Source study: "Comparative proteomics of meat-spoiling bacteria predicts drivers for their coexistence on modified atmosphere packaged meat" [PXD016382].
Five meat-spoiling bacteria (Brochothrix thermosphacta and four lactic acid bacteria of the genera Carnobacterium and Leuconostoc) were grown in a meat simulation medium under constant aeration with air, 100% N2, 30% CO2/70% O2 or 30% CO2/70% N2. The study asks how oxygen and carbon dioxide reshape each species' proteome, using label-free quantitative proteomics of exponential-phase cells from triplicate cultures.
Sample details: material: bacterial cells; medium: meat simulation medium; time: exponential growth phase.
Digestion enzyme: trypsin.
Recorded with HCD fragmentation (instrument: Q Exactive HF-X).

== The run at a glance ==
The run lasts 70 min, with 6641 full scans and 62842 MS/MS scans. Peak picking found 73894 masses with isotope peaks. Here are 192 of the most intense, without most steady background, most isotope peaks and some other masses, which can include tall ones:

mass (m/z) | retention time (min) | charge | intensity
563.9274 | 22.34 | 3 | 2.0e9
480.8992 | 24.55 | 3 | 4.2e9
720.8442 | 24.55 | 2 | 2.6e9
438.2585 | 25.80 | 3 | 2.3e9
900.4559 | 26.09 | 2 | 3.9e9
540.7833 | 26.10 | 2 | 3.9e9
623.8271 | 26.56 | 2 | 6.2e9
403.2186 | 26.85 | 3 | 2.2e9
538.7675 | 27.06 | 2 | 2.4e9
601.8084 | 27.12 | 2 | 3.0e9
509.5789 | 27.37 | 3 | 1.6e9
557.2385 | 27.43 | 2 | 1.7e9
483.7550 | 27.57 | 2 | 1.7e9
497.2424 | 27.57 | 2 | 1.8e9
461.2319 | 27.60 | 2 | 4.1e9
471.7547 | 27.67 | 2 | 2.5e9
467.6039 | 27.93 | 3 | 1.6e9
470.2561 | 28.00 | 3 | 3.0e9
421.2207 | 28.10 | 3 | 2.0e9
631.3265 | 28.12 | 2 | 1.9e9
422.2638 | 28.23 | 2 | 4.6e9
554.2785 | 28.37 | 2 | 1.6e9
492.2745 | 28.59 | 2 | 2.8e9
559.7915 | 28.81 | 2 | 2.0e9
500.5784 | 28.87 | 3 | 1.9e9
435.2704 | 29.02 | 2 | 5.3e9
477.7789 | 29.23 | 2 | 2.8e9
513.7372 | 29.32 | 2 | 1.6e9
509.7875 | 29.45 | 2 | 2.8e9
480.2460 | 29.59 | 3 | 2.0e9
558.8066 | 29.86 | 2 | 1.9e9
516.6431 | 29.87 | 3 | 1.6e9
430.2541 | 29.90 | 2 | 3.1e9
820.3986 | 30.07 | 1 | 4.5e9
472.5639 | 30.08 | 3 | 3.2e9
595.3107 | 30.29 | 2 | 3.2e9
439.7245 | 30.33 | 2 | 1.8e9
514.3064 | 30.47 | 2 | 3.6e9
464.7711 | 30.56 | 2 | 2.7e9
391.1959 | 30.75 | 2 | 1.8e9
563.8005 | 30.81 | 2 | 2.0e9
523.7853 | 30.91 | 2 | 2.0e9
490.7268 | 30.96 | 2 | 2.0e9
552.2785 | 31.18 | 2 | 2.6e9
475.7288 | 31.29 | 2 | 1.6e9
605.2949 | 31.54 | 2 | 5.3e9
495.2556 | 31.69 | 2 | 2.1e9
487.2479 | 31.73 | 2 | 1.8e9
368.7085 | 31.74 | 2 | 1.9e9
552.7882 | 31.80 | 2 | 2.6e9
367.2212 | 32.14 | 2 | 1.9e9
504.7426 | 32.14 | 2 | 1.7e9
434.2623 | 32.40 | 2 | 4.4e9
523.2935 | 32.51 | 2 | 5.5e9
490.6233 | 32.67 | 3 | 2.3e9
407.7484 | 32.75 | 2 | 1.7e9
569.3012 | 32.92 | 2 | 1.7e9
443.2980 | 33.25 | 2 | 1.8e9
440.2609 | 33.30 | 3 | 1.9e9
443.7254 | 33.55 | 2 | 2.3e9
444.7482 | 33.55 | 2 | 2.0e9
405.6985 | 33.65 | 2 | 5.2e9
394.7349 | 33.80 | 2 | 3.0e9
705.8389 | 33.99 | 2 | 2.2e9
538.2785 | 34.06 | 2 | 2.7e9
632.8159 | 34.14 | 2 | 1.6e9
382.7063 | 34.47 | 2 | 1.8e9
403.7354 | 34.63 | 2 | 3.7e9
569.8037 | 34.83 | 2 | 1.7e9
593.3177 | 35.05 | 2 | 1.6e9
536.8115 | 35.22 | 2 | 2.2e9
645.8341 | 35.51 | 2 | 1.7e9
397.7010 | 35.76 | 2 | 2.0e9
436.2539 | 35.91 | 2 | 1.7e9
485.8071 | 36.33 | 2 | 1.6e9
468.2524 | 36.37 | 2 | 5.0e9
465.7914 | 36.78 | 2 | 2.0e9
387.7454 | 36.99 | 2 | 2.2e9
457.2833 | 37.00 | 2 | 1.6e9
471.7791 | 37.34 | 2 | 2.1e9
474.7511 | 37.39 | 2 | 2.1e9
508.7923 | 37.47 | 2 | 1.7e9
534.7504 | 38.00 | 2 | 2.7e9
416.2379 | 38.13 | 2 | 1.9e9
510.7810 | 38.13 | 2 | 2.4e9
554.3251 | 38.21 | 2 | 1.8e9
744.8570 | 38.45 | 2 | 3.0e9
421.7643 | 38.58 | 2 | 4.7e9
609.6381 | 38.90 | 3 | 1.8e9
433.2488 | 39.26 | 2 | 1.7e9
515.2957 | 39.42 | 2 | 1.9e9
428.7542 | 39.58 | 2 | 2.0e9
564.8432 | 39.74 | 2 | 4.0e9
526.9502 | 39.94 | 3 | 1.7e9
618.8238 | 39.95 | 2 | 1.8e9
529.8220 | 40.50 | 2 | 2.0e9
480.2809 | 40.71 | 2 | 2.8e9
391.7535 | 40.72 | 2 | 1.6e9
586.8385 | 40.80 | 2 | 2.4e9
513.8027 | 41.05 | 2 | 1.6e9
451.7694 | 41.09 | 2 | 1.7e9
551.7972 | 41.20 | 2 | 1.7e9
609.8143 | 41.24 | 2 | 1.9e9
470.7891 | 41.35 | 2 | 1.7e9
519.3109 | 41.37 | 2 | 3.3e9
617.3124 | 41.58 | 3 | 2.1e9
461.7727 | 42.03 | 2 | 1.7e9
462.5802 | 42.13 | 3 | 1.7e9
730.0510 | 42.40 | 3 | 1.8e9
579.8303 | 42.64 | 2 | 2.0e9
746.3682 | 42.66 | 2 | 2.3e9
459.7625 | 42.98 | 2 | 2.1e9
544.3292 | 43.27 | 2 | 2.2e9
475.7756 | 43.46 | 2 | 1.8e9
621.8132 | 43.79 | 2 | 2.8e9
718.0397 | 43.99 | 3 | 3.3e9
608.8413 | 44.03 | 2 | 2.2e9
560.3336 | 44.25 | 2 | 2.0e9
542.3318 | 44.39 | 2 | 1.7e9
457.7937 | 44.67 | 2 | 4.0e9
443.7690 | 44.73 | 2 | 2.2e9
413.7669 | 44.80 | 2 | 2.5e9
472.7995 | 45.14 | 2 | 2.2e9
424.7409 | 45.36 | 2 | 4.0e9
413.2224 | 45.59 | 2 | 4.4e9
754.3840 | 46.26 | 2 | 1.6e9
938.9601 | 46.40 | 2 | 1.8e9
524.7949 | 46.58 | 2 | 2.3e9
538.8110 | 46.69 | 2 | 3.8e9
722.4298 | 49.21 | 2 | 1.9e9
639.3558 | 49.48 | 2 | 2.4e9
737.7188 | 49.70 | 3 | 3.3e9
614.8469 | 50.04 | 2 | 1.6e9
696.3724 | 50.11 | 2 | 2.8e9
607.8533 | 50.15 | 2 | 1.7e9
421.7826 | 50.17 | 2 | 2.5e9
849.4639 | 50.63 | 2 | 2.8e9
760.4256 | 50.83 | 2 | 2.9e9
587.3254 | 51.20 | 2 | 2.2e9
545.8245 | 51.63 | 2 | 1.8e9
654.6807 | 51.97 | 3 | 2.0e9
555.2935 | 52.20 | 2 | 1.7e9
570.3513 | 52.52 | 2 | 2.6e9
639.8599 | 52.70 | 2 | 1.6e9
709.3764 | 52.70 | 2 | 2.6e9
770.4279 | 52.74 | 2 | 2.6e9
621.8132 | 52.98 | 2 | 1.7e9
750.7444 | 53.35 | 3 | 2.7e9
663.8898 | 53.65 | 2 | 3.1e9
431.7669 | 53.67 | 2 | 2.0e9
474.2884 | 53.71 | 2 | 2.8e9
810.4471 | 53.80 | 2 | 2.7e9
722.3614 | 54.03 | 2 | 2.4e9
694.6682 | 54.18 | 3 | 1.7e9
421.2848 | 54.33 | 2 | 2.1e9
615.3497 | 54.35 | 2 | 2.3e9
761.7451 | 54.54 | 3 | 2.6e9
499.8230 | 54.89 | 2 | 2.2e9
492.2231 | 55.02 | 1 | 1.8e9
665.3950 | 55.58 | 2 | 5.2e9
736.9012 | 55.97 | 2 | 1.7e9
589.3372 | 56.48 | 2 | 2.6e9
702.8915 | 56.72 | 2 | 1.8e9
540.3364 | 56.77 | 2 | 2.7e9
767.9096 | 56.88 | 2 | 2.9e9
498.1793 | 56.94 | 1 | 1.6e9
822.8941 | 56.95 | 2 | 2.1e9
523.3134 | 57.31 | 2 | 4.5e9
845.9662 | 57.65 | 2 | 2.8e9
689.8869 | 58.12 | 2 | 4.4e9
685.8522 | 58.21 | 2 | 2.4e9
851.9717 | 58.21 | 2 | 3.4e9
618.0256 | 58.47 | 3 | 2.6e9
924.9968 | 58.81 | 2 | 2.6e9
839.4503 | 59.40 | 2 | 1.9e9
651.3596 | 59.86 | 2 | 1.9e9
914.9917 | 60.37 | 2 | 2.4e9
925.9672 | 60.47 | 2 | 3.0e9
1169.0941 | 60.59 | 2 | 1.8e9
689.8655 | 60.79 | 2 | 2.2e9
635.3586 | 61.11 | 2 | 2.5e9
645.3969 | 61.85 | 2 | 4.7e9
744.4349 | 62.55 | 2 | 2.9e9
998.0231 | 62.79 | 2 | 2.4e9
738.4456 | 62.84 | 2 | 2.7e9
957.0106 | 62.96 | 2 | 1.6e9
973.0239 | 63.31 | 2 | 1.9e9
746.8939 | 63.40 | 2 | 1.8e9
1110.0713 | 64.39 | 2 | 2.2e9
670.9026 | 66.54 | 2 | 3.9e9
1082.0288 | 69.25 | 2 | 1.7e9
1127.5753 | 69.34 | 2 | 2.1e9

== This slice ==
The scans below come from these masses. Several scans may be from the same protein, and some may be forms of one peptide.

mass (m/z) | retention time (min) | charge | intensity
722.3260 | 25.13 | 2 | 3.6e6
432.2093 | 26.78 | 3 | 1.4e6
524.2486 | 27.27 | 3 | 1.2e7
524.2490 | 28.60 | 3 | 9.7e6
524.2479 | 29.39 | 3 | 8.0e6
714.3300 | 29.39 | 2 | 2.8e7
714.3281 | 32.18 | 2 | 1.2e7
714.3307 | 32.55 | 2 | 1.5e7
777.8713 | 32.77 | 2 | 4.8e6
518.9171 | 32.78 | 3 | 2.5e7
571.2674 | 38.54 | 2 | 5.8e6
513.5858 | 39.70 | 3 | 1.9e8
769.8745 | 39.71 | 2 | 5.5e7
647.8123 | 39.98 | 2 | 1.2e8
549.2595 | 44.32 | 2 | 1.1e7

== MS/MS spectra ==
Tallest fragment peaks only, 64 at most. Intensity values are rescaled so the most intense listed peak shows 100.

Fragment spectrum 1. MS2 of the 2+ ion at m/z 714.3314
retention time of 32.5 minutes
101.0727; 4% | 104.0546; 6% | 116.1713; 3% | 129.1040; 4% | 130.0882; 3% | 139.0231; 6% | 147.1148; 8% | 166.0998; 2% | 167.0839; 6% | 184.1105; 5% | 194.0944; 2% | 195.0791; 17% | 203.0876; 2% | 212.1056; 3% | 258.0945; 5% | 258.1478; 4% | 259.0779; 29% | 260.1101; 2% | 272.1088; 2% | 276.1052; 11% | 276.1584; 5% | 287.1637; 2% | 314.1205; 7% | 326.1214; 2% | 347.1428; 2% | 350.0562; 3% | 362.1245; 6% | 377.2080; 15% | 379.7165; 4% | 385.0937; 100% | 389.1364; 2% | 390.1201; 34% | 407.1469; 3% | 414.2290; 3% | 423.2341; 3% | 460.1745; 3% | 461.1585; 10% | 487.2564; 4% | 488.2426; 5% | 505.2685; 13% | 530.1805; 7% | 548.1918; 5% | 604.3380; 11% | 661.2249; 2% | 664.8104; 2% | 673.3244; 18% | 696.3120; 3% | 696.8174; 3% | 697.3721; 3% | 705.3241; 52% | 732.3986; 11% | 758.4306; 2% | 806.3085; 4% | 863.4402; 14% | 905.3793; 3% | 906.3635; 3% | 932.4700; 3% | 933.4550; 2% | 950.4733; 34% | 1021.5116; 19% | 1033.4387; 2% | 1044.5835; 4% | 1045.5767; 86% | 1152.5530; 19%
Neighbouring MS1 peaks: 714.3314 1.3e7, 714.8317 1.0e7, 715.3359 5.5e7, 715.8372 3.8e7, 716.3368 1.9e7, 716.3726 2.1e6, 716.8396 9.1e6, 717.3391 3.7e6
Proposed peptide: QM[+15.9949]MASMQVQTEK
Confidence in the match: secure
Lower-ranked matches: none
From: UPF0154 protein RAK27_05755 (RAK27_05755, A0AAW9JWY2)
Peak labels:
mz,ion
147.1148,y(1) +K
276.1584,y(2) +E
377.2080,y(3) +T
505.2685,y(4) +Q
604.3380,y(5) +V
732.3986,y(6) +Q
863.4402,y(7) +M
950.4733,y(8) +S
1021.5116,y(9) +A
1152.5530,y(10) +M
276.1052,b(2) +QM[+15.9949]
407.1469,b(3) +M
129.1040,y(1)-18
130.0882,y(1)-17
258.1478,y(2)-18
487.2564,y(4)-18
488.2426,y(4)-17
932.4700,y(8)-18
933.4550,y(8)-17
212.1056,b(2)-64
258.0945,b(2)-18
259.0779,b(2)-17
389.1364,b(3)-18
390.1201,b(3)-17
460.1745,b(4)-18
461.1585,b(4)-17
548.1918,b(5)-17
806.3085,b(7)-18
905.3793,b(8)-18
906.3635,b(8)-17
1033.4387,b(9)-18
101.0727,a(1)
705.3241,parent-18(2+)
203.0876,internal-MA
260.1101,internal-MQ
347.1428,internal-SMQ
104.0546,Imm-M

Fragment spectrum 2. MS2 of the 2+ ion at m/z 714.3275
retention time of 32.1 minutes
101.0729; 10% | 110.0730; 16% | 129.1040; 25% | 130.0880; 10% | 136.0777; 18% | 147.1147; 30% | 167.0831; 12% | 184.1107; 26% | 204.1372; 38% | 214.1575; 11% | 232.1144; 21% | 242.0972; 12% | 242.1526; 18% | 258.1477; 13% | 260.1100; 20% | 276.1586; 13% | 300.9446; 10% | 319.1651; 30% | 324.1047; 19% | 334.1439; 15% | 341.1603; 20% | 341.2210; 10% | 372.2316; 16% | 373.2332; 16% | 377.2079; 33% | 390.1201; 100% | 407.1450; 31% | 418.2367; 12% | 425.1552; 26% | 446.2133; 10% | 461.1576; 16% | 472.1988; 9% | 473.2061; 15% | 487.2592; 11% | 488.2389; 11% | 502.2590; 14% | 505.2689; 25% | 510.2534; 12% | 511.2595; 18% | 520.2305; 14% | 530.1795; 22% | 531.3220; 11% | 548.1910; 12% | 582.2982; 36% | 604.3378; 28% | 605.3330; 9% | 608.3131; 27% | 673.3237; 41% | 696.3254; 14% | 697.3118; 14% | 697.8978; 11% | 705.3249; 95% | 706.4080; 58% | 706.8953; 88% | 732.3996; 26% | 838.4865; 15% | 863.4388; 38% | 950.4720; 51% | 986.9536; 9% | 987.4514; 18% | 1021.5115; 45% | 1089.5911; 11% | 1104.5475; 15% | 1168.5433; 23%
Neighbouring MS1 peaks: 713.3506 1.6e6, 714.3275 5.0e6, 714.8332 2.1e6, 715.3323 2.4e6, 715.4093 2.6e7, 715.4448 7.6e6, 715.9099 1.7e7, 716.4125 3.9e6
Same precursor as scan 1 and at about the same time. A modification may sit on another residue here, which would move the fragments between the two sites. The peaks in common include scan 1's y(2), y(3), y(4), y(5), y(6), y(7), y(8) and y(9).
Proposed peptide: QMM[+15.9949]ASMQVQTEK
Confidence in the match: secure
Lower-ranked matches: none
From: UPF0154 protein RAK27_05755 (RAK27_05755, A0AAW9JWY2)
Peak labels:
mz,ion
147.1147,y(1) +K
276.1586,y(2) +E
377.2079,y(3) +T
505.2689,y(4) +Q
604.3378,y(5) +V
732.3996,y(6) +Q
863.4388,y(7) +M
950.4720,y(8) +S
1021.5115,y(9) +A
511.2595,y(9)(2+)
1168.5433,y(10) +M[+15.9949]
260.1100,b(2) +QM
407.1450,b(3) +M[+15.9949]
129.1040,y(1)-18
130.0880,y(1)-17
258.1477,y(2)-18
487.2592,y(4)-18
488.2389,y(4)-17
502.2590,y(9)-18(2+)
1104.5475,y(10)-64
242.0972,b(2)-18
390.1201,b(3)-17
461.1576,b(4)-17
548.1910,b(5)-17
987.4514,b(9)-64
101.0729,a(1)
232.1144,a(2)
705.3249,parent-18(2+)
446.2133,internal-SMQV

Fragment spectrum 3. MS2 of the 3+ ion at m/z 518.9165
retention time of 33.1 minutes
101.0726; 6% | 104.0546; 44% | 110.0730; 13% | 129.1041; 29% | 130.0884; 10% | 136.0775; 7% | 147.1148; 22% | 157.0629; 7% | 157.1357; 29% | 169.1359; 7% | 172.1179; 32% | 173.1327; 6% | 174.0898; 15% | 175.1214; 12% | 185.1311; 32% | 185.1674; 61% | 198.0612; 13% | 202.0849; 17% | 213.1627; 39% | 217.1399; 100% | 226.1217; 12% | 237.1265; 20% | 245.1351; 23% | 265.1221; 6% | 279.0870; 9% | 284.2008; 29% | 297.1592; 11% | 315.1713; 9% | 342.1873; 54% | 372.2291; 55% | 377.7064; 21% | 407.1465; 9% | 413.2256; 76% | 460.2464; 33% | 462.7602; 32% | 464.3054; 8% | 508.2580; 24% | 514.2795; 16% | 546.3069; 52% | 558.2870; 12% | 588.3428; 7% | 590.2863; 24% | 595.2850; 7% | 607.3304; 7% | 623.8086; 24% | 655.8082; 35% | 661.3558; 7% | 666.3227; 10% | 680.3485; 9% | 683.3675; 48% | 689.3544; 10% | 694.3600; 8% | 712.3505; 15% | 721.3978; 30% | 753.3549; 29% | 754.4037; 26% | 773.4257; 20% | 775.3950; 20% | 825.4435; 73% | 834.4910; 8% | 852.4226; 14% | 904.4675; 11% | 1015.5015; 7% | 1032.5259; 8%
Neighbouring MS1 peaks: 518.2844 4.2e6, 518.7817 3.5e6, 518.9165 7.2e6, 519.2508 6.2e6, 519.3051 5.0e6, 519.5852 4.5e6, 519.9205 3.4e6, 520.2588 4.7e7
Proposed peptide: MLMM[+15.9949]QMGQKPSEK
Confidence in the match: probable
Lower-ranked matches: none
From: UPF0154 protein RAK27_05755 (RAK27_05755, A0AAW9JWY2)
Peak labels:
mz,ion
147.1148,y(1) +K
460.2464,y(4) +PSE
588.3428,y(5) +K
773.4257,y(7) +GQ
904.4675,y(8) +M
1032.5259,y(9) +Q
590.2863,y(10)(2+) +M[+15.9949]
655.8082,y(11)(2+) +M
712.3505,y(12)(2+) +L
245.1351,b(2) +ML
129.1041,y(1)-18
130.0884,y(1)-17
1015.5015,y(9)-17
508.2580,y(9)-17(2+)
558.2870,y(10)-64(2+)
623.8086,y(11)-64(2+)
680.3485,y(12)-64(2+)
217.1399,a(2)
407.1465,internal-MM[+15.9949]Q
101.0726,Imm-Q
104.0546,Imm-M
Looks chimeric with: ALVSAAEM[+15.9949]TK/2 at m/z 518.78, with b(2) 185.1311, b(3) 284.2008, y(5) 595.2850, y(6) 666.3227, y(7) 753.3549, y(8) 852.4226

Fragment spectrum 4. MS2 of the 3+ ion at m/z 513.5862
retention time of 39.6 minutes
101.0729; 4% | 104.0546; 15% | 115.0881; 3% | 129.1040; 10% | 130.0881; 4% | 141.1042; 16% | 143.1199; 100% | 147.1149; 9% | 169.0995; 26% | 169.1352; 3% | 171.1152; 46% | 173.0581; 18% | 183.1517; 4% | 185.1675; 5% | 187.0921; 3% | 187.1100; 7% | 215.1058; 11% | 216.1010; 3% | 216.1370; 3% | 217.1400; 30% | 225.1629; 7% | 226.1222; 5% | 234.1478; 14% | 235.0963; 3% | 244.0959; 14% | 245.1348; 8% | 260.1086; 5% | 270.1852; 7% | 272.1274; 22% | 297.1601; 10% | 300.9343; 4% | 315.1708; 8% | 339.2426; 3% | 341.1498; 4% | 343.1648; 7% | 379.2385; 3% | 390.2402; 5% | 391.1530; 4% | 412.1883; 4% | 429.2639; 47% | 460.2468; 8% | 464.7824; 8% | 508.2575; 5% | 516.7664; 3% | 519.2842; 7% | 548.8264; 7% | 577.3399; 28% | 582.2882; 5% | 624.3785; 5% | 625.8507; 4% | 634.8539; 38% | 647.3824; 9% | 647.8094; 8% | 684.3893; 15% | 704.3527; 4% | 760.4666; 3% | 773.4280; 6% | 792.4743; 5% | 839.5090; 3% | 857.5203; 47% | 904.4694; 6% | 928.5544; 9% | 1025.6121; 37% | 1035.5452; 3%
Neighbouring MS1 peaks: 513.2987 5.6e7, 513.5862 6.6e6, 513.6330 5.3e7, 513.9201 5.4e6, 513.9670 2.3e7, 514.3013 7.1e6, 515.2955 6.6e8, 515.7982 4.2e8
Compared with scan 3, the neutral mass is about 15.99 Da lighter. Recurring here: scan 3's b(2), y(1), y(4), y(7) and y(8). Shifted by that mass, divided by the ion's charge: that scan's y(10)(2+) to 582.2882, y(11)(2+) to 647.8094, y(12)(2+) to 704.3527.
Proposed peptide: MLMMQMGQKPSEK
Confidence in the match: probable
Lower-ranked matches: MLMMQMGQKPESK (outside chance)
The peaks leave doubt about the order of one residue pair.
From: UPF0154 protein RAK27_05755 (RAK27_05755, A0AAW9JWY2)
Peak labels under the best match:
mz,ion
147.1149,y(1) +K
460.2468,y(4) +PSE
773.4280,y(7) +GQK
904.4694,y(8) +M
516.7664,y(9)(2+) +Q
582.2882,y(10)(2+) +M
647.8094,y(11)(2+) +M
704.3527,y(12)(2+) +L
245.1348,b(2) +ML
129.1040,y(1)-18
130.0881,y(1)-17
508.2575,y(9)-17(2+)
217.1400,a(2)
101.0729,Imm-Q
104.0546,Imm-M
Looks chimeric with: GLVDGAPAPIKEGVSK/3 at m/z 513.30, with b(2) 171.1152, y(2) 234.1478, b(3) 270.1852, y(4) 390.2402, y(5) 519.2842, y(6) 647.3824, y(7) 760.4666, y(8) 857.5203, y(9) 928.5544, y(10) 1025.6121

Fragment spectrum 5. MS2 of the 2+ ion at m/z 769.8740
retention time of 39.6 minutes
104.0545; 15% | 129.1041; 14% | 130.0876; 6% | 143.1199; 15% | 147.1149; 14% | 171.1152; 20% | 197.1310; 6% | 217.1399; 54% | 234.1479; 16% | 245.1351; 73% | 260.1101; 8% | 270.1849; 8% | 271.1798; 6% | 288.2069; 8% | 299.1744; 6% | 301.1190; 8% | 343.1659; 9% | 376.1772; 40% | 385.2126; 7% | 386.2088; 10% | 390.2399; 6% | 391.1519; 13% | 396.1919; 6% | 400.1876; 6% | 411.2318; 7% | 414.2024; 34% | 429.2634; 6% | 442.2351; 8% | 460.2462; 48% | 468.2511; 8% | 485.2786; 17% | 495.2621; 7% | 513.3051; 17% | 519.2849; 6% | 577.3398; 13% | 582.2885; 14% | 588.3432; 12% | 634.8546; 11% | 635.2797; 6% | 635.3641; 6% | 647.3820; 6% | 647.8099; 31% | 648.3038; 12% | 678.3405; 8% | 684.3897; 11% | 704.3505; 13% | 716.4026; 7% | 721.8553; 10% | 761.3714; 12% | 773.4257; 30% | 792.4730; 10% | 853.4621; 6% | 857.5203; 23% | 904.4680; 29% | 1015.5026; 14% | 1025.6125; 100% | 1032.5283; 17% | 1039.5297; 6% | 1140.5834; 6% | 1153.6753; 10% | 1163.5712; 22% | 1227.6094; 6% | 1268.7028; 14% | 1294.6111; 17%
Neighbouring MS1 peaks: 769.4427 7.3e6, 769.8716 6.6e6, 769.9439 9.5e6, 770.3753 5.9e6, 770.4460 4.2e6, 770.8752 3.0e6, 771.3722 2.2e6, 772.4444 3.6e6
Same neutral mass as scan 4, at another charge and at about the same time. The peaks in common include scan 4's b(2), y(1), y(4), y(7), y(8), y(10)(2+), y(11)(2+) and y(12)(2+).
Proposed peptide: MLMMQMGQKPSEK
Confidence in the match: secure
Lower-ranked matches: none
From: UPF0154 protein RAK27_05755 (RAK27_05755, A0AAW9JWY2)
Peak labels:
mz,ion
147.1149,y(1) +K
460.2462,y(4) +PSE
588.3432,y(5) +K
716.4026,y(6) +Q
773.4257,y(7) +G
904.4680,y(8) +M
1032.5283,y(9) +Q
1163.5712,y(10) +M
582.2885,y(10)(2+)
1294.6111,y(11) +M
647.8099,y(11)(2+)
704.3505,y(12)(2+) +L
245.1351,b(2) +ML
376.1772,b(3) +M
635.2797,b(5) +MQ
129.1041,y(1)-18
130.0876,y(1)-17
442.2351,y(4)-18
1015.5026,y(9)-17
217.1399,a(2)
260.1101,internal-MQ
391.1519,internal-MMQ
104.0545,Imm-M
Looks chimeric with: GLVDGAPAPIKEGVSK/2 at m/z 769.44, with b(2) 171.1152, y(2) 234.1479, b(3) 270.1849, b(4) 385.2126, y(4) 390.2399, y(5) 519.2849, y(6) 647.3820, y(8) 857.5203, y(10) 1025.6125, y(12) 1153.6753, y(13) 1268.7028

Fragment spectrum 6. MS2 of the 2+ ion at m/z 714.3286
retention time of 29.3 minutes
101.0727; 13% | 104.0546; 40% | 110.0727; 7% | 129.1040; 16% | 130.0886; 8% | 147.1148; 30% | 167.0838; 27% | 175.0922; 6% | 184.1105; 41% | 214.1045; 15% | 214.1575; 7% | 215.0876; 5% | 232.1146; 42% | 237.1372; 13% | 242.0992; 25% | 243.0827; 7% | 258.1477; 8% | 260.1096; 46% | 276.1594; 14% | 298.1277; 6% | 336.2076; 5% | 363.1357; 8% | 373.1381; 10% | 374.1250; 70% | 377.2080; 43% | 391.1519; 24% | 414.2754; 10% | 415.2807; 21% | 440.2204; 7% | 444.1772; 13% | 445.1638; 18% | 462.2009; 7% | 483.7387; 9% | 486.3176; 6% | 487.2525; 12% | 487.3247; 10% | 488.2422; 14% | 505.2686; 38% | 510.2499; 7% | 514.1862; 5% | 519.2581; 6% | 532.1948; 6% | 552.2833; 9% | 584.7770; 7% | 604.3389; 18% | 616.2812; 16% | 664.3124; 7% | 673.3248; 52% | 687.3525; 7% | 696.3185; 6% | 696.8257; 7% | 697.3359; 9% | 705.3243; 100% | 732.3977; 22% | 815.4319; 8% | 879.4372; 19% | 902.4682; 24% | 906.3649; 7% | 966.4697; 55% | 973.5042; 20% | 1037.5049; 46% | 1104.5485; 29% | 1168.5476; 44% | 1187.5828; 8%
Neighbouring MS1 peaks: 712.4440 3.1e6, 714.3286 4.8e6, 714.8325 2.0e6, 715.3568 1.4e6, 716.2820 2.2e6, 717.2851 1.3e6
Same precursor as scan 2, but 3 min earlier. A modification may sit on another residue here, which would move the fragments between the two sites. The peaks in common include that scan's b(2), y(1), y(2), y(3), y(4), y(5), y(6) and y(10).
Proposed peptide: QMMASM[+15.9949]QVQTEK
Confidence in the match: secure
Lower-ranked matches: none
From: UPF0154 protein RAK27_05755 (RAK27_05755, A0AAW9JWY2)
Peak labels:
mz,ion
147.1148,y(1) +K
276.1594,y(2) +E
377.2080,y(3) +T
505.2686,y(4) +Q
604.3389,y(5) +V
732.3977,y(6) +Q
879.4372,y(7) +M[+15.9949]
440.2204,y(7)(2+)
966.4697,y(8) +S
483.7387,y(8)(2+)
1037.5049,y(9) +A
519.2581,y(9)(2+)
1168.5476,y(10) +M
584.7770,y(10)(2+)
260.1096,b(2) +QM
391.1519,b(3) +M
129.1040,y(1)-18
130.0886,y(1)-17
258.1477,y(2)-18
487.2525,y(4)-18
488.2422,y(4)-17
815.4319,y(7)-64
902.4682,y(8)-64
973.5042,y(9)-64
510.2499,y(9)-18(2+)
1104.5485,y(10)-64
242.0992,b(2)-18
243.0827,b(2)-17
373.1381,b(3)-18
374.1250,b(3)-17
444.1772,b(4)-18
445.1638,b(4)-17
532.1948,b(5)-17
906.3649,b(8)-17
101.0727,a(1)
232.1146,a(2)
705.3243,parent-18(2+)
363.1357,internal-SM[+15.9949]Q
104.0546,Imm-M

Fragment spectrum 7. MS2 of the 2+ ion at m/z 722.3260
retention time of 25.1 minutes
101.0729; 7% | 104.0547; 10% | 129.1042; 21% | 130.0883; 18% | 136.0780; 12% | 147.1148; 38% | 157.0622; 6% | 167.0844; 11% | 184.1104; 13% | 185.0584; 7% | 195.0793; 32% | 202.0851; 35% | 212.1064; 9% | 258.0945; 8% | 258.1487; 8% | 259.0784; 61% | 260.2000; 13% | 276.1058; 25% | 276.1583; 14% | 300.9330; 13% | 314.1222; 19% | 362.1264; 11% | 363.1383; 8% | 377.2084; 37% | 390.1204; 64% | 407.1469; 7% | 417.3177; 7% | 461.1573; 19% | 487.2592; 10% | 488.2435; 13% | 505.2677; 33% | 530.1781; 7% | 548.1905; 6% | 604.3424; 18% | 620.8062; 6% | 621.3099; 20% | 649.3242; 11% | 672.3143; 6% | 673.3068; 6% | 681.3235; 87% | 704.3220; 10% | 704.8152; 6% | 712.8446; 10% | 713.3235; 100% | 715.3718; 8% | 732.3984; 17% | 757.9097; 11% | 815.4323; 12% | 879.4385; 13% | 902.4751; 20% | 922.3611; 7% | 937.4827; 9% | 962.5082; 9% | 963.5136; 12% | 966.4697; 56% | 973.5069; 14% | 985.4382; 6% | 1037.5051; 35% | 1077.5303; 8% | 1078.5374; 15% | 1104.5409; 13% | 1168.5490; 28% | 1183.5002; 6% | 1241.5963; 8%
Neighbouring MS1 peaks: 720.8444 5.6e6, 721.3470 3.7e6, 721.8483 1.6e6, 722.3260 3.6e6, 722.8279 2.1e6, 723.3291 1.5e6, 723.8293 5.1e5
Compared with scan 1, the neutral mass is about 15.99 Da heavier. The peaks in common include that scan's b(2), b(3), y(1), y(2), y(3), y(4), y(5) and y(6). Shifted by that mass: that scan's y(7) to 879.4385, y(8) to 966.4697, y(9) to 1037.5051, y(10) to 1168.5490.
Proposed peptide: QM[+15.9949]MASM[+15.9949]QVQTEK
Confidence in the match: secure
Lower-ranked matches: none
From: UPF0154 protein RAK27_05755 (RAK27_05755, A0AAW9JWY2)
Peak labels:
mz,ion
147.1148,y(1) +K
276.1583,y(2) +E
377.2084,y(3) +T
505.2677,y(4) +Q
604.3424,y(5) +V
732.3984,y(6) +Q
879.4385,y(7) +M[+15.9949]
966.4697,y(8) +S
1037.5051,y(9) +A
1168.5490,y(10) +M
276.1058,b(2) +QM[+15.9949]
407.1469,b(3) +M
129.1042,y(1)-18
130.0883,y(1)-17
258.1487,y(2)-18
487.2592,y(4)-18
488.2435,y(4)-17
715.3718,y(6)-17
815.4323,y(7)-64
902.4751,y(8)-64
973.5069,y(9)-64
212.1064,b(2)-64
258.0945,b(2)-18
259.0784,b(2)-17
390.1204,b(3)-17
461.1573,b(4)-17
548.1905,b(5)-17
922.3611,b(8)-17
101.0729,a(1)
713.3235,parent-18(2+)
363.1383,internal-SM[+15.9949]Q
104.0547,Imm-M

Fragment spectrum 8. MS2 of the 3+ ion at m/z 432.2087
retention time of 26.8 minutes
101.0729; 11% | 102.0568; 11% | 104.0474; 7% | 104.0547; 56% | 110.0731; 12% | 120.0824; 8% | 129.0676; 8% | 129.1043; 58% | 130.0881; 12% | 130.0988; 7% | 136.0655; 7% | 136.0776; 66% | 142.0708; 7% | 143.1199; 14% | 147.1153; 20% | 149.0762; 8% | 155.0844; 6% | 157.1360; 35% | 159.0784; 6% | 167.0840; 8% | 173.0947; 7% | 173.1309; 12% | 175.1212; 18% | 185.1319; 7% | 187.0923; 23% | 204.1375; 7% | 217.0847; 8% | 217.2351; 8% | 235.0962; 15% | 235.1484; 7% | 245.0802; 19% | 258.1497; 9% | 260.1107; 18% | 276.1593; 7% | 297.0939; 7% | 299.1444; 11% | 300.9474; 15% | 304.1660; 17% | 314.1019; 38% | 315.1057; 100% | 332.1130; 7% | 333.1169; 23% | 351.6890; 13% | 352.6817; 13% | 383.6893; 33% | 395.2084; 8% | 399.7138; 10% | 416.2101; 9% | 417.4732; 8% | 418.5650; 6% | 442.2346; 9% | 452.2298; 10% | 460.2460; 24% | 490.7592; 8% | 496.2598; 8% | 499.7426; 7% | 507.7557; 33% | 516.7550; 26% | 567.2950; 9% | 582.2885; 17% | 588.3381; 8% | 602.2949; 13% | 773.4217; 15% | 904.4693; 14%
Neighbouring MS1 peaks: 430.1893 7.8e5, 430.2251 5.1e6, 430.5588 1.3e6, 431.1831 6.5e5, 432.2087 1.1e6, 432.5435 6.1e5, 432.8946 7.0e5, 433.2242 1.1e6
Compared with scan 5, the neutral mass is about 244.13 Da lighter. Recurring here: that scan's y(1), y(4), y(5), y(7), y(8) and y(10)(2+).
Proposed peptide: MMQMGQKPSEK
Confidence in the match: secure
Lower-ranked matches: none
From: UPF0154 protein RAK27_05755 (RAK27_05755, A0AAW9JWY2)
Peak labels:
mz,ion
147.1153,y(1) +K
276.1593,y(2) +E
460.2460,y(4) +PS
588.3381,y(5) +K
773.4217,y(7) +GQ
904.4693,y(8) +M
582.2885,y(10)(2+) +MQ
129.1043,y(1)-18
130.0881,y(1)-17
258.1497,y(2)-18
173.0947,y(3)-18(2+)
442.2346,y(4)-18
507.7557,y(9)-18(2+)
245.0802,b(2)-18
235.0962,a(2)
101.0729,Imm-Q
102.0568,Imm-E
104.0547,Imm-M

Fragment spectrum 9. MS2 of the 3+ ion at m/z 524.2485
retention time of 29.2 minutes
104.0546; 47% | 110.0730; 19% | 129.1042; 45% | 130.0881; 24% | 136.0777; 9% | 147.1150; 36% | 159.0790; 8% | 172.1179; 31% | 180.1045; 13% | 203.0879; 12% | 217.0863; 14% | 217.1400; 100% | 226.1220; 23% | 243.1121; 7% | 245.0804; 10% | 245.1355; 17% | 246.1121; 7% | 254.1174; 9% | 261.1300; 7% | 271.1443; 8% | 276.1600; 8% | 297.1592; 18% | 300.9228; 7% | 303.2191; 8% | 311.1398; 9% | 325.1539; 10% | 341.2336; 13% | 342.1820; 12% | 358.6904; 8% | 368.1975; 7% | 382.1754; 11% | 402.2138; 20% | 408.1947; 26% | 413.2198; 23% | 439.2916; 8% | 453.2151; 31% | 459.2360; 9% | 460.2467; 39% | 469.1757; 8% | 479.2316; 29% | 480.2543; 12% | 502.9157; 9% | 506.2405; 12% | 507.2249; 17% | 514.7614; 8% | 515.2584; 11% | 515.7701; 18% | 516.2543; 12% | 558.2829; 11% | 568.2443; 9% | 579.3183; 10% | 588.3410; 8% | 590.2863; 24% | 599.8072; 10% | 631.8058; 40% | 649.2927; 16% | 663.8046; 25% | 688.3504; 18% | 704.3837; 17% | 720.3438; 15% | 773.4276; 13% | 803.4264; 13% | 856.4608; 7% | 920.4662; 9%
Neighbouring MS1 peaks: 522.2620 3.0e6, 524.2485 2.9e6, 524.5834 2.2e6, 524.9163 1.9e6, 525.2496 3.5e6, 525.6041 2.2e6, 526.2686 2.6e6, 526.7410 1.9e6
Relative to scan 3, the neutral mass is about 16.00 Da heavier. The peaks in common include that scan's b(2), y(1), y(4), y(5), y(7) and y(10)(2+). Moved by the same mass, divided by the ion's charge: scan 3's y(8) to 920.4662, y(11)(2+) to 663.8046, y(12)(2+) to 720.3438.
Proposed peptide: MLM[+15.9949]MQM[+15.9949]GQKPSEK
Confidence in the match: probable
Lower-ranked matches: MLMM[+15.9949]QM[+15.9949]GQKPSEK (outside chance)
Too few site-determining ions to place the modification firmly.
From: UPF0154 protein RAK27_05755 (RAK27_05755, A0AAW9JWY2)
Peak labels under the best match:
mz,ion
147.1150,y(1) +K
276.1600,y(2) +E
460.2467,y(4) +PS
588.3410,y(5) +K
773.4276,y(7) +GQ
920.4662,y(8) +M[+15.9949]
590.2863,y(10)(2+) +MQ
663.8046,y(11)(2+) +M[+15.9949]
720.3438,y(12)(2+) +L
245.1355,b(2) +ML
129.1042,y(1)-18
130.0881,y(1)-17
856.4608,y(8)-64
516.2543,y(9)-17(2+)
631.8058,y(11)-64(2+)
688.3504,y(12)-64(2+)
217.1400,a(2)
502.9157,parent-64(3+)
104.0546,Imm-M

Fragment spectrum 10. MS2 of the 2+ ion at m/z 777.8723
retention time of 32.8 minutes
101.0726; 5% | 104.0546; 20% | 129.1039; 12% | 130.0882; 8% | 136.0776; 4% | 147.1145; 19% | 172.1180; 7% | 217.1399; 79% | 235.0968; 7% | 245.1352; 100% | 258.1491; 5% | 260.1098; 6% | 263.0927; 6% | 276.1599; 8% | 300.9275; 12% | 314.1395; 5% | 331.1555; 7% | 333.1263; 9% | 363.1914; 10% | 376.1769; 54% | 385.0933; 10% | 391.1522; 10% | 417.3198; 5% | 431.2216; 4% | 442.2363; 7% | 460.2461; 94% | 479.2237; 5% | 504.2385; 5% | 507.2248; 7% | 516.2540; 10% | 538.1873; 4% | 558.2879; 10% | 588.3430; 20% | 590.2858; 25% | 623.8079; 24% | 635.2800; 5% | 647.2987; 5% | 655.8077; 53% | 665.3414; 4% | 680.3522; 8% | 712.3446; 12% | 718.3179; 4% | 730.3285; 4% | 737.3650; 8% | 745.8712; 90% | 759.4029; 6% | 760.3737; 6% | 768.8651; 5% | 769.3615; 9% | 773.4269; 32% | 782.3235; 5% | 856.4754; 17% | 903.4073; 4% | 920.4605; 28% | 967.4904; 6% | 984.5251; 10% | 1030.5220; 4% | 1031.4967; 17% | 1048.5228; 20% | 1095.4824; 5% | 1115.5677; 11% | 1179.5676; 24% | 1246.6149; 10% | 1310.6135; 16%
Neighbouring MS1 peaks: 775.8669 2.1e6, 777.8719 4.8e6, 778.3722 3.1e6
The same neutral mass as scan 3, in a different charge state and at about the same time. A modification may sit on another residue here, which would move the fragments between the two sites. Shared peaks include scan 3's b(2), y(1), y(4), y(5), y(7), y(10)(2+), y(11)(2+) and y(12)(2+).
Proposed peptide: MLMMQM[+15.9949]GQKPSEK
Confidence in the match: secure
Lower-ranked matches: none
From: UPF0154 protein RAK27_05755 (RAK27_05755, A0AAW9JWY2)
Peak labels:
mz,ion
147.1145,y(1) +K
276.1599,y(2) +E
363.1914,y(3) +S
460.2461,y(4) +P
588.3430,y(5) +K
773.4269,y(7) +GQ
920.4605,y(8) +M[+15.9949]
1048.5228,y(9) +Q
1179.5676,y(10) +M
590.2858,y(10)(2+)
1310.6135,y(11) +M
655.8077,y(11)(2+)
712.3446,y(12)(2+) +L
245.1352,b(2) +ML
376.1769,b(3) +M
507.2248,b(4) +M
635.2800,b(5) +Q
782.3235,b(6) +M[+15.9949]
129.1039,y(1)-18
130.0882,y(1)-17
258.1491,y(2)-18
442.2363,y(4)-18
984.5251,y(9)-64
1031.4967,y(9)-17
516.2540,y(9)-17(2+)
1115.5677,y(10)-64
558.2879,y(10)-64(2+)
1246.6149,y(11)-64
623.8079,y(11)-64(2+)
647.2987,y(11)-17(2+)
680.3522,y(12)-64(2+)
718.3179,b(6)-64
217.1399,a(2)
479.2237,a(4)
745.8712,parent-64(2+)
768.8651,parent-18(2+)
769.3615,parent-17(2+)
235.0968,internal-MM-28
260.1098,internal-MQ
263.0927,internal-MM
314.1395,internal-PSE
333.1263,internal-QM[+15.9949]G
391.1522,internal-MMQ
504.2385,internal-LMMQ
538.1873,internal-MMQM[+15.9949]
101.0726,Imm-Q
104.0546,Imm-M

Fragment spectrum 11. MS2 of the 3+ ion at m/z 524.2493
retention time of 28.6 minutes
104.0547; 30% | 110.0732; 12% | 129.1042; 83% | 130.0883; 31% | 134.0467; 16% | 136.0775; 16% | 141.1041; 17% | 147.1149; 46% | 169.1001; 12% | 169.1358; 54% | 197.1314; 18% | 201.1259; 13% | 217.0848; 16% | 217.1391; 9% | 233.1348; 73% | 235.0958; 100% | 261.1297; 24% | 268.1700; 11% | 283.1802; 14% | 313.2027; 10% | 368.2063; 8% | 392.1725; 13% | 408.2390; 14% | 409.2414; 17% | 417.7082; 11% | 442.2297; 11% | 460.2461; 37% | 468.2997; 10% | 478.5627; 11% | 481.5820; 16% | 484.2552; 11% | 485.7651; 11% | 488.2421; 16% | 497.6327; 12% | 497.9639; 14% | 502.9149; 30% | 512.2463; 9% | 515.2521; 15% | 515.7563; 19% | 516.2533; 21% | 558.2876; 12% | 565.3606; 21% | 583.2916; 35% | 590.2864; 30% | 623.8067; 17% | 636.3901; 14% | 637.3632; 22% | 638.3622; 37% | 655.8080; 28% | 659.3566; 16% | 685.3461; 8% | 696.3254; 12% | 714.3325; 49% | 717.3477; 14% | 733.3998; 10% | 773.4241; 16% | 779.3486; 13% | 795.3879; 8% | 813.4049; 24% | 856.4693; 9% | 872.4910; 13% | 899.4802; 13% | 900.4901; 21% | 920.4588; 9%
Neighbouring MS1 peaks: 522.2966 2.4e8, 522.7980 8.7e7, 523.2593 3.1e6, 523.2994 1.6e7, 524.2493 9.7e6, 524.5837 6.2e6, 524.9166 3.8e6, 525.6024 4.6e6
Same precursor as scan 9. A modification may sit on another residue here, which would move the fragments between the two sites. Recurring here: scan 9's y(1), y(4), y(7), y(8) and y(10)(2+).
Proposed peptide: M[+15.9949]LMMQM[+15.9949]GQKPSEK
Confidence in the match: secure
Lower-ranked matches: none
From: UPF0154 protein RAK27_05755 (RAK27_05755, A0AAW9JWY2)
Peak labels:
mz,ion
147.1149,y(1) +K
460.2461,y(4) +PSE
773.4241,y(7) +GQK
920.4588,y(8) +M[+15.9949]
590.2864,y(10)(2+) +MQ
655.8080,y(11)(2+) +M
261.1297,b(2) +M[+15.9949]L
392.1725,b(3) +M
129.1042,y(1)-18
130.0883,y(1)-17
856.4693,y(8)-64
515.7563,y(9)-18(2+)
516.2533,y(9)-17(2+)
558.2876,y(10)-64(2+)
623.8067,y(11)-64(2+)
197.1314,b(2)-64
233.1348,a(2)
502.9149,parent-64(3+)
104.0547,Imm-M

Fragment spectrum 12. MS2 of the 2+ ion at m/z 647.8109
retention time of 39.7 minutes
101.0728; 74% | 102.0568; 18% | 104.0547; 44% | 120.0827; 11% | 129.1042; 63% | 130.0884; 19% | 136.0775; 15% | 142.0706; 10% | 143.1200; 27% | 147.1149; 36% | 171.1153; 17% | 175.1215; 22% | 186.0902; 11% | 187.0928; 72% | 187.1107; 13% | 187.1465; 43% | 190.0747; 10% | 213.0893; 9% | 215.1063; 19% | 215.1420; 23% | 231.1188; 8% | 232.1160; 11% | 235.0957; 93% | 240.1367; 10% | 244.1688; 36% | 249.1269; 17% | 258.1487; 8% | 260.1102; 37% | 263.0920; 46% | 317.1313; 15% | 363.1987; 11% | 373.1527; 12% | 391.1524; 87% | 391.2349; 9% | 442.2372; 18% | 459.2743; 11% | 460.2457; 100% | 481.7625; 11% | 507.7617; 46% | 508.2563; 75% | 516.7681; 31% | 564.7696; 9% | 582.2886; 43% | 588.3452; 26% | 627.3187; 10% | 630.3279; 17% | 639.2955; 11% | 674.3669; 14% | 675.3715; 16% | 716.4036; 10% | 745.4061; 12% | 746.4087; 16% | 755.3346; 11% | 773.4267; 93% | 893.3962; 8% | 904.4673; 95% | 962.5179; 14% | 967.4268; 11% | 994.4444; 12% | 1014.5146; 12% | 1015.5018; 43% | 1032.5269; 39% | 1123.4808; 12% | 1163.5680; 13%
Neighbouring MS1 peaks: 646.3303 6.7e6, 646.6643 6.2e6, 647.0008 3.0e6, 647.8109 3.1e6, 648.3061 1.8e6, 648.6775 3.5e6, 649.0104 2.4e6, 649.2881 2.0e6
The same neutral mass as scan 8, in a different charge state, but 13 min later. Recurring here: scan 8's y(1), y(4), y(5), y(7), y(8) and y(10)(2+).
Proposed peptide: MMQMGQKPSEK
Confidence in the match: secure
Lower-ranked matches: none
From: UPF0154 protein RAK27_05755 (RAK27_05755, A0AAW9JWY2)
Peak labels:
mz,ion
147.1149,y(1) +K
460.2457,y(4) +PSE
588.3452,y(5) +K
716.4036,y(6) +Q
773.4267,y(7) +G
904.4673,y(8) +M
1032.5269,y(9) +Q
516.7681,y(9)(2+)
1163.5680,y(10) +M
582.2886,y(10)(2+)
263.0920,b(2) +MM
391.1524,b(3) +Q
129.1042,y(1)-18
130.0884,y(1)-17
258.1487,y(2)-18
442.2372,y(4)-18
1014.5146,y(9)-18
1015.5018,y(9)-17
507.7617,y(9)-18(2+)
508.2563,y(9)-17(2+)
235.0957,a(2)
639.2955,parent-17(2+)
186.0902,internal-GQ
232.1160,internal-MQ-28
260.1102,internal-MQ
317.1313,internal-QMG
101.0728,Imm-Q
102.0568,Imm-E
104.0547,Imm-M

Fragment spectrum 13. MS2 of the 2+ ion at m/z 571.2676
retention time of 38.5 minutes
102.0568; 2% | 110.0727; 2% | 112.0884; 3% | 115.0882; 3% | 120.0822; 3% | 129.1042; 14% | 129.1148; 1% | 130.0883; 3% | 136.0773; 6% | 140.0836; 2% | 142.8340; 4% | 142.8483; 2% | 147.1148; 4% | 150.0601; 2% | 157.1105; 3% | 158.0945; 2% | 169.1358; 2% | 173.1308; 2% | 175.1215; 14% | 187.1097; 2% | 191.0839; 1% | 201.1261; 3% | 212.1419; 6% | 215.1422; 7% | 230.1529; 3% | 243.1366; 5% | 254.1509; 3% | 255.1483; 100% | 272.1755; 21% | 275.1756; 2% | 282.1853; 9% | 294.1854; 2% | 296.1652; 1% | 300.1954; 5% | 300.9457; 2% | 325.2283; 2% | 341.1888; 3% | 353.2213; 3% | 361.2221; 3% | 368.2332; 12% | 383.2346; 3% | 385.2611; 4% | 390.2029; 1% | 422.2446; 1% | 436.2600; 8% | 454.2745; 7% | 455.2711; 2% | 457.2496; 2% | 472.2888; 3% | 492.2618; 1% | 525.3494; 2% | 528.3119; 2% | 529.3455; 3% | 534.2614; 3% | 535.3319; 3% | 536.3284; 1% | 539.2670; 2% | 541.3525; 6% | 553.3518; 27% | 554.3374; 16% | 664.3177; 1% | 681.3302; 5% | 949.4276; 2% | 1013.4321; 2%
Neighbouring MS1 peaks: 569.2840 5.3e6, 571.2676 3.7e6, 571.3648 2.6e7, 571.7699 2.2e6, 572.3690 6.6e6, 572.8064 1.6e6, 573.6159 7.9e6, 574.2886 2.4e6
Proposed peptide: KYMM[+15.9949]DYFK
Confidence in the match: uncertain
Lower-ranked matches: KYM[+15.9949]MDYFK (outside chance)
Too few site-determining ions to place the modification firmly.
From: UPF0154 protein RAK27_05755 (RAK27_05755, A0AAW9JWY2)
Peak labels under the best match:
mz,ion
147.1148,y(1) +K
294.1854,y(2) +F
457.2496,y(3) +Y
130.0883,y(1)-17
120.0822,Imm-F
136.0773,Imm-Y

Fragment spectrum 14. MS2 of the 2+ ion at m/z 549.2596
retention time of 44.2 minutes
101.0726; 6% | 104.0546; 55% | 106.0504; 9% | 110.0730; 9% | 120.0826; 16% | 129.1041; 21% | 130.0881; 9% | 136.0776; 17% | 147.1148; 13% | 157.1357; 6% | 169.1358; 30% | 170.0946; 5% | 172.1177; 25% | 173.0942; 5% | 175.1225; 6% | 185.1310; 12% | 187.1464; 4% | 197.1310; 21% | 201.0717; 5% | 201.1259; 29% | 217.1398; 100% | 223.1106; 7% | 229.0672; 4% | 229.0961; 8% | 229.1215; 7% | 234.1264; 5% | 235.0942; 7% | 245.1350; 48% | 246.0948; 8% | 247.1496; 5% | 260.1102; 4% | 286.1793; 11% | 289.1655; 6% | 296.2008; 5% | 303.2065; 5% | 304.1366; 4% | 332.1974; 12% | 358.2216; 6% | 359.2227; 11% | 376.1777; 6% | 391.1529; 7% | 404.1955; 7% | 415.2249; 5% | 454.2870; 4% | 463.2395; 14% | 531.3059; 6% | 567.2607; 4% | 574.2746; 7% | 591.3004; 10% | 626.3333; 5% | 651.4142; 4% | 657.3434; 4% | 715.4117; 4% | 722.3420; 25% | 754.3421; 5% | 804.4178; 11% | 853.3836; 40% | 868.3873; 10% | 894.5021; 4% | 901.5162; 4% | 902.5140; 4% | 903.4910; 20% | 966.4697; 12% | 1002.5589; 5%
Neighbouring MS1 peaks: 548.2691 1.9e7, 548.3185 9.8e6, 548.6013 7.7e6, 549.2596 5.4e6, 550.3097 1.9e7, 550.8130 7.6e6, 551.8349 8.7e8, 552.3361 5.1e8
Relative to scan 5, this peptide measures about 441.23 Da lighter. Shared peaks include scan 5's b(2), b(3) and y(1). Shifted by that mass: that scan's y(7) to 332.1974 (y(3) here), y(8) to 463.2395 (y(4) here), y(9) to 591.3004 (y(5) here), y(10) to 722.3420 (y(6) here), y(11) to 853.3836 (y(7) here).
Proposed peptide: MLMMQMGQK
Confidence in the match: secure
Lower-ranked matches: none
From: UPF0154 protein RAK27_05755 (RAK27_05755, A0AAW9JWY2)
Peak labels:
mz,ion
147.1148,y(1) +K
332.1974,y(3) +GQ
463.2395,y(4) +M
591.3004,y(5) +Q
722.3420,y(6) +M
853.3836,y(7) +M
966.4697,y(8) +L
245.1350,b(2) +ML
376.1777,b(3) +M
129.1041,y(1)-18
130.0881,y(1)-17
574.2746,y(5)-17
217.1398,a(2)
260.1102,internal-MQ
391.1529,internal-MMQ
101.0726,Imm-Q
104.0546,Imm-M

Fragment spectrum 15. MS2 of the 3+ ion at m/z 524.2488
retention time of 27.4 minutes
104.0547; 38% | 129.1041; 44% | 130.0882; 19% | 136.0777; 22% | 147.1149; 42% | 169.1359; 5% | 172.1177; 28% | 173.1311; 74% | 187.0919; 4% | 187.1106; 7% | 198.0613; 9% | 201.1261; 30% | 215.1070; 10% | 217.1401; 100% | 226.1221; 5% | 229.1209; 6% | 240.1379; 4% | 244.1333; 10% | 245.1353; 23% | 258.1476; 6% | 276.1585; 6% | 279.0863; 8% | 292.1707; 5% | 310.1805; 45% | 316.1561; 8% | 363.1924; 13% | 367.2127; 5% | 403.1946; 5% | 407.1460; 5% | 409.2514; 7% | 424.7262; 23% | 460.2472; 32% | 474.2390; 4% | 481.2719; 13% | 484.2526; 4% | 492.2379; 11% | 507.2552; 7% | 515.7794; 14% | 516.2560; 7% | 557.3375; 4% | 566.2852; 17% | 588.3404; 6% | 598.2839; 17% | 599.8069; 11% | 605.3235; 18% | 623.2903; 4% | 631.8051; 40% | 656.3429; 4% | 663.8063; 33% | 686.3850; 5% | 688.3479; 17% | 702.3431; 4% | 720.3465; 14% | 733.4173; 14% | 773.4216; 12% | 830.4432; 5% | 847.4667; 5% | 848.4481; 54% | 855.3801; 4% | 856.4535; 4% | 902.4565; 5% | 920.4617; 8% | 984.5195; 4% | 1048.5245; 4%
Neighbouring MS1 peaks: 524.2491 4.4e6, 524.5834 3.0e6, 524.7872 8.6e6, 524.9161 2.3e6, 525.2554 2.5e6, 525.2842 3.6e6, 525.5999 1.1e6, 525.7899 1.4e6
The same precursor as scan 9, but 2 min earlier. A modification may sit on another residue here, which would move the fragments between the two sites. Recurring here: scan 9's y(1), y(2), y(4), y(5), y(7), y(8), y(11)(2+) and y(12)(2+).
Proposed peptide: MLMM[+15.9949]QM[+15.9949]GQKPSEK
Confidence in the match: secure
Lower-ranked matches: none
From: UPF0154 protein RAK27_05755 (RAK27_05755, A0AAW9JWY2)
Peak labels:
mz,ion
147.1149,y(1) +K
276.1585,y(2) +E
363.1924,y(3) +S
460.2472,y(4) +P
588.3404,y(5) +K
773.4216,y(7) +GQ
920.4617,y(8) +M[+15.9949]
1048.5245,y(9) +Q
598.2839,y(10)(2+) +M[+15.9949]
663.8063,y(11)(2+) +M
720.3465,y(12)(2+) +L
245.1353,b(2) +ML
129.1041,y(1)-18
130.0882,y(1)-17
258.1476,y(2)-18
902.4565,y(8)-18
984.5195,y(9)-64
516.2560,y(9)-17(2+)
566.2852,y(10)-64(2+)
631.8051,y(11)-64(2+)
688.3479,y(12)-64(2+)
217.1401,a(2)
407.1460,internal-MM[+15.9949]Q
104.0547,Imm-M
Looks chimeric with: SLDKIESEK/2 at m/z 524.79, with b(2) 201.1261, b(3) 316.1561, y(4) 492.2379, b(5) 557.3375, y(5) 605.3235, b(6) 686.3850, y(6) 733.4173, y(7) 848.4481

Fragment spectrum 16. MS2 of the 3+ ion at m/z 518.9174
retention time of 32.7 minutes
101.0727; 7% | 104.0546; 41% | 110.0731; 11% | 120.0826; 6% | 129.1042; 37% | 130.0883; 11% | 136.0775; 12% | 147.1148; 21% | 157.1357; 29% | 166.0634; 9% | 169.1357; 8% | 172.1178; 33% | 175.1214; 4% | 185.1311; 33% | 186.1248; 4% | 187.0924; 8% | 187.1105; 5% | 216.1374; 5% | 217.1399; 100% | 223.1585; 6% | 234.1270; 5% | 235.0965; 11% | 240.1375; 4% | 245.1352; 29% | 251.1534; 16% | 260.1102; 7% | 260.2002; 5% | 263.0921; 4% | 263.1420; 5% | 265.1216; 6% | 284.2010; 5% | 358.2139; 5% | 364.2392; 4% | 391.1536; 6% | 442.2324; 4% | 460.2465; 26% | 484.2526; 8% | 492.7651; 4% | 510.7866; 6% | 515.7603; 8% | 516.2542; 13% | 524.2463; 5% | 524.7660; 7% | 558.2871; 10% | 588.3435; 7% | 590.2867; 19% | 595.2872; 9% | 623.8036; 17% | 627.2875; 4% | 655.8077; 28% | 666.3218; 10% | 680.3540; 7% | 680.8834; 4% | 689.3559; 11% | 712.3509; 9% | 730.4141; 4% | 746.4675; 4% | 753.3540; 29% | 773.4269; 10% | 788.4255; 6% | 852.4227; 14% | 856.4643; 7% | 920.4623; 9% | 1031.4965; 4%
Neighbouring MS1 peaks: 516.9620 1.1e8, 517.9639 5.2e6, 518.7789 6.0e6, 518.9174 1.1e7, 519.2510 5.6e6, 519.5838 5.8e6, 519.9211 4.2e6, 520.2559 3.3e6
Same neutral mass as scan 10, in a different charge state and at about the same time. The peaks in common include scan 10's y(1), y(4), y(5), y(7), y(8), y(10)(2+), y(11)(2+) and y(12)(2+).
Proposed peptide: MLMMQM[+15.9949]GQKPSEK
Confidence in the match: secure
Lower-ranked matches: none
From: UPF0154 protein RAK27_05755 (RAK27_05755, A0AAW9JWY2)
Peak labels:
mz,ion
147.1148,y(1) +K
460.2465,y(4) +PSE
588.3435,y(5) +K
773.4269,y(7) +GQ
920.4623,y(8) +M[+15.9949]
524.7660,y(9)(2+) +Q
590.2867,y(10)(2+) +M
655.8077,y(11)(2+) +M
712.3509,y(12)(2+) +L
245.1352,b(2) +ML
129.1042,y(1)-18
130.0883,y(1)-17
442.2324,y(4)-18
856.4643,y(8)-64
1031.4965,y(9)-17
492.7651,y(9)-64(2+)
515.7603,y(9)-18(2+)
516.2542,y(9)-17(2+)
558.2871,y(10)-64(2+)
623.8036,y(11)-64(2+)
680.3540,y(12)-64(2+)
217.1399,a(2)
235.0965,internal-MM-28
260.1102,internal-MQ
263.0921,internal-MM
391.1536,internal-MMQ
101.0727,Imm-Q
104.0546,Imm-M
Looks chimeric with: ALVSAAEM[+15.9949]TK/2 at m/z 518.78, with b(2) 185.1311, b(3) 284.2010, y(4) 524.2463, y(5) 595.2872, y(6) 666.3218, y(7) 753.3540, y(8) 852.4227

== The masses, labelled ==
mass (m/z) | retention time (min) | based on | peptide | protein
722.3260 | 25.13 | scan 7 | QM[+15.9949]MASM[+15.9949]QVQTEK | UPF0154 protein RAK27_05755 (A0AAW9JWY2)
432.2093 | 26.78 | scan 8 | MMQMGQKPSEK | UPF0154 protein RAK27_05755 (A0AAW9JWY2)
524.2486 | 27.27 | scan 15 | MLMM[+15.9949]QM[+15.9949]GQKPSEK | UPF0154 protein RAK27_05755 (A0AAW9JWY2)
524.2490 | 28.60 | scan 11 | M[+15.9949]LMMQM[+15.9949]GQKPSEK | UPF0154 protein RAK27_05755 (A0AAW9JWY2)
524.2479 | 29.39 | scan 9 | MLM[+15.9949]MQM[+15.9949]GQKPSEK (site uncertain) | UPF0154 protein RAK27_05755 (A0AAW9JWY2)
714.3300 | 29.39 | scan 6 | QMMASM[+15.9949]QVQTEK | UPF0154 protein RAK27_05755 (A0AAW9JWY2)
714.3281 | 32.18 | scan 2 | QMM[+15.9949]ASMQVQTEK | UPF0154 protein RAK27_05755 (A0AAW9JWY2)
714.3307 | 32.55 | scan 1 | QM[+15.9949]MASMQVQTEK | UPF0154 protein RAK27_05755 (A0AAW9JWY2)
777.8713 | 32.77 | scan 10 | MLMMQM[+15.9949]GQKPSEK | UPF0154 protein RAK27_05755 (A0AAW9JWY2)
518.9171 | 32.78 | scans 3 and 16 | MLMMQM[+15.9949]GQKPSEK | UPF0154 protein RAK27_05755 (A0AAW9JWY2)
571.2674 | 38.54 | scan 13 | KYMM[+15.9949]DYFK (site uncertain) | UPF0154 protein RAK27_05755 (A0AAW9JWY2)
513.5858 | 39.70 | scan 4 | MLMMQMGQKPSEK | UPF0154 protein RAK27_05755 (A0AAW9JWY2)
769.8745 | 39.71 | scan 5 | MLMMQMGQKPSEK | UPF0154 protein RAK27_05755 (A0AAW9JWY2)
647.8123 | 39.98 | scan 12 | MMQMGQKPSEK | UPF0154 protein RAK27_05755 (A0AAW9JWY2)
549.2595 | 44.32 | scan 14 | MLMMQMGQK | UPF0154 protein RAK27_05755 (A0AAW9JWY2)

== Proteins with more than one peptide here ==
- Scans 1, 2, 3, 4, 5, 6, 7, 8, 9, 10, 11, 12, 13, 14, 15 and 16: 5 peptides of UPF0154 protein RAK27_05755 (RAK27_05755, A0AAW9JWY2). These scans cover residues 27-34, 46-58 and 62-73 of its 78 residues.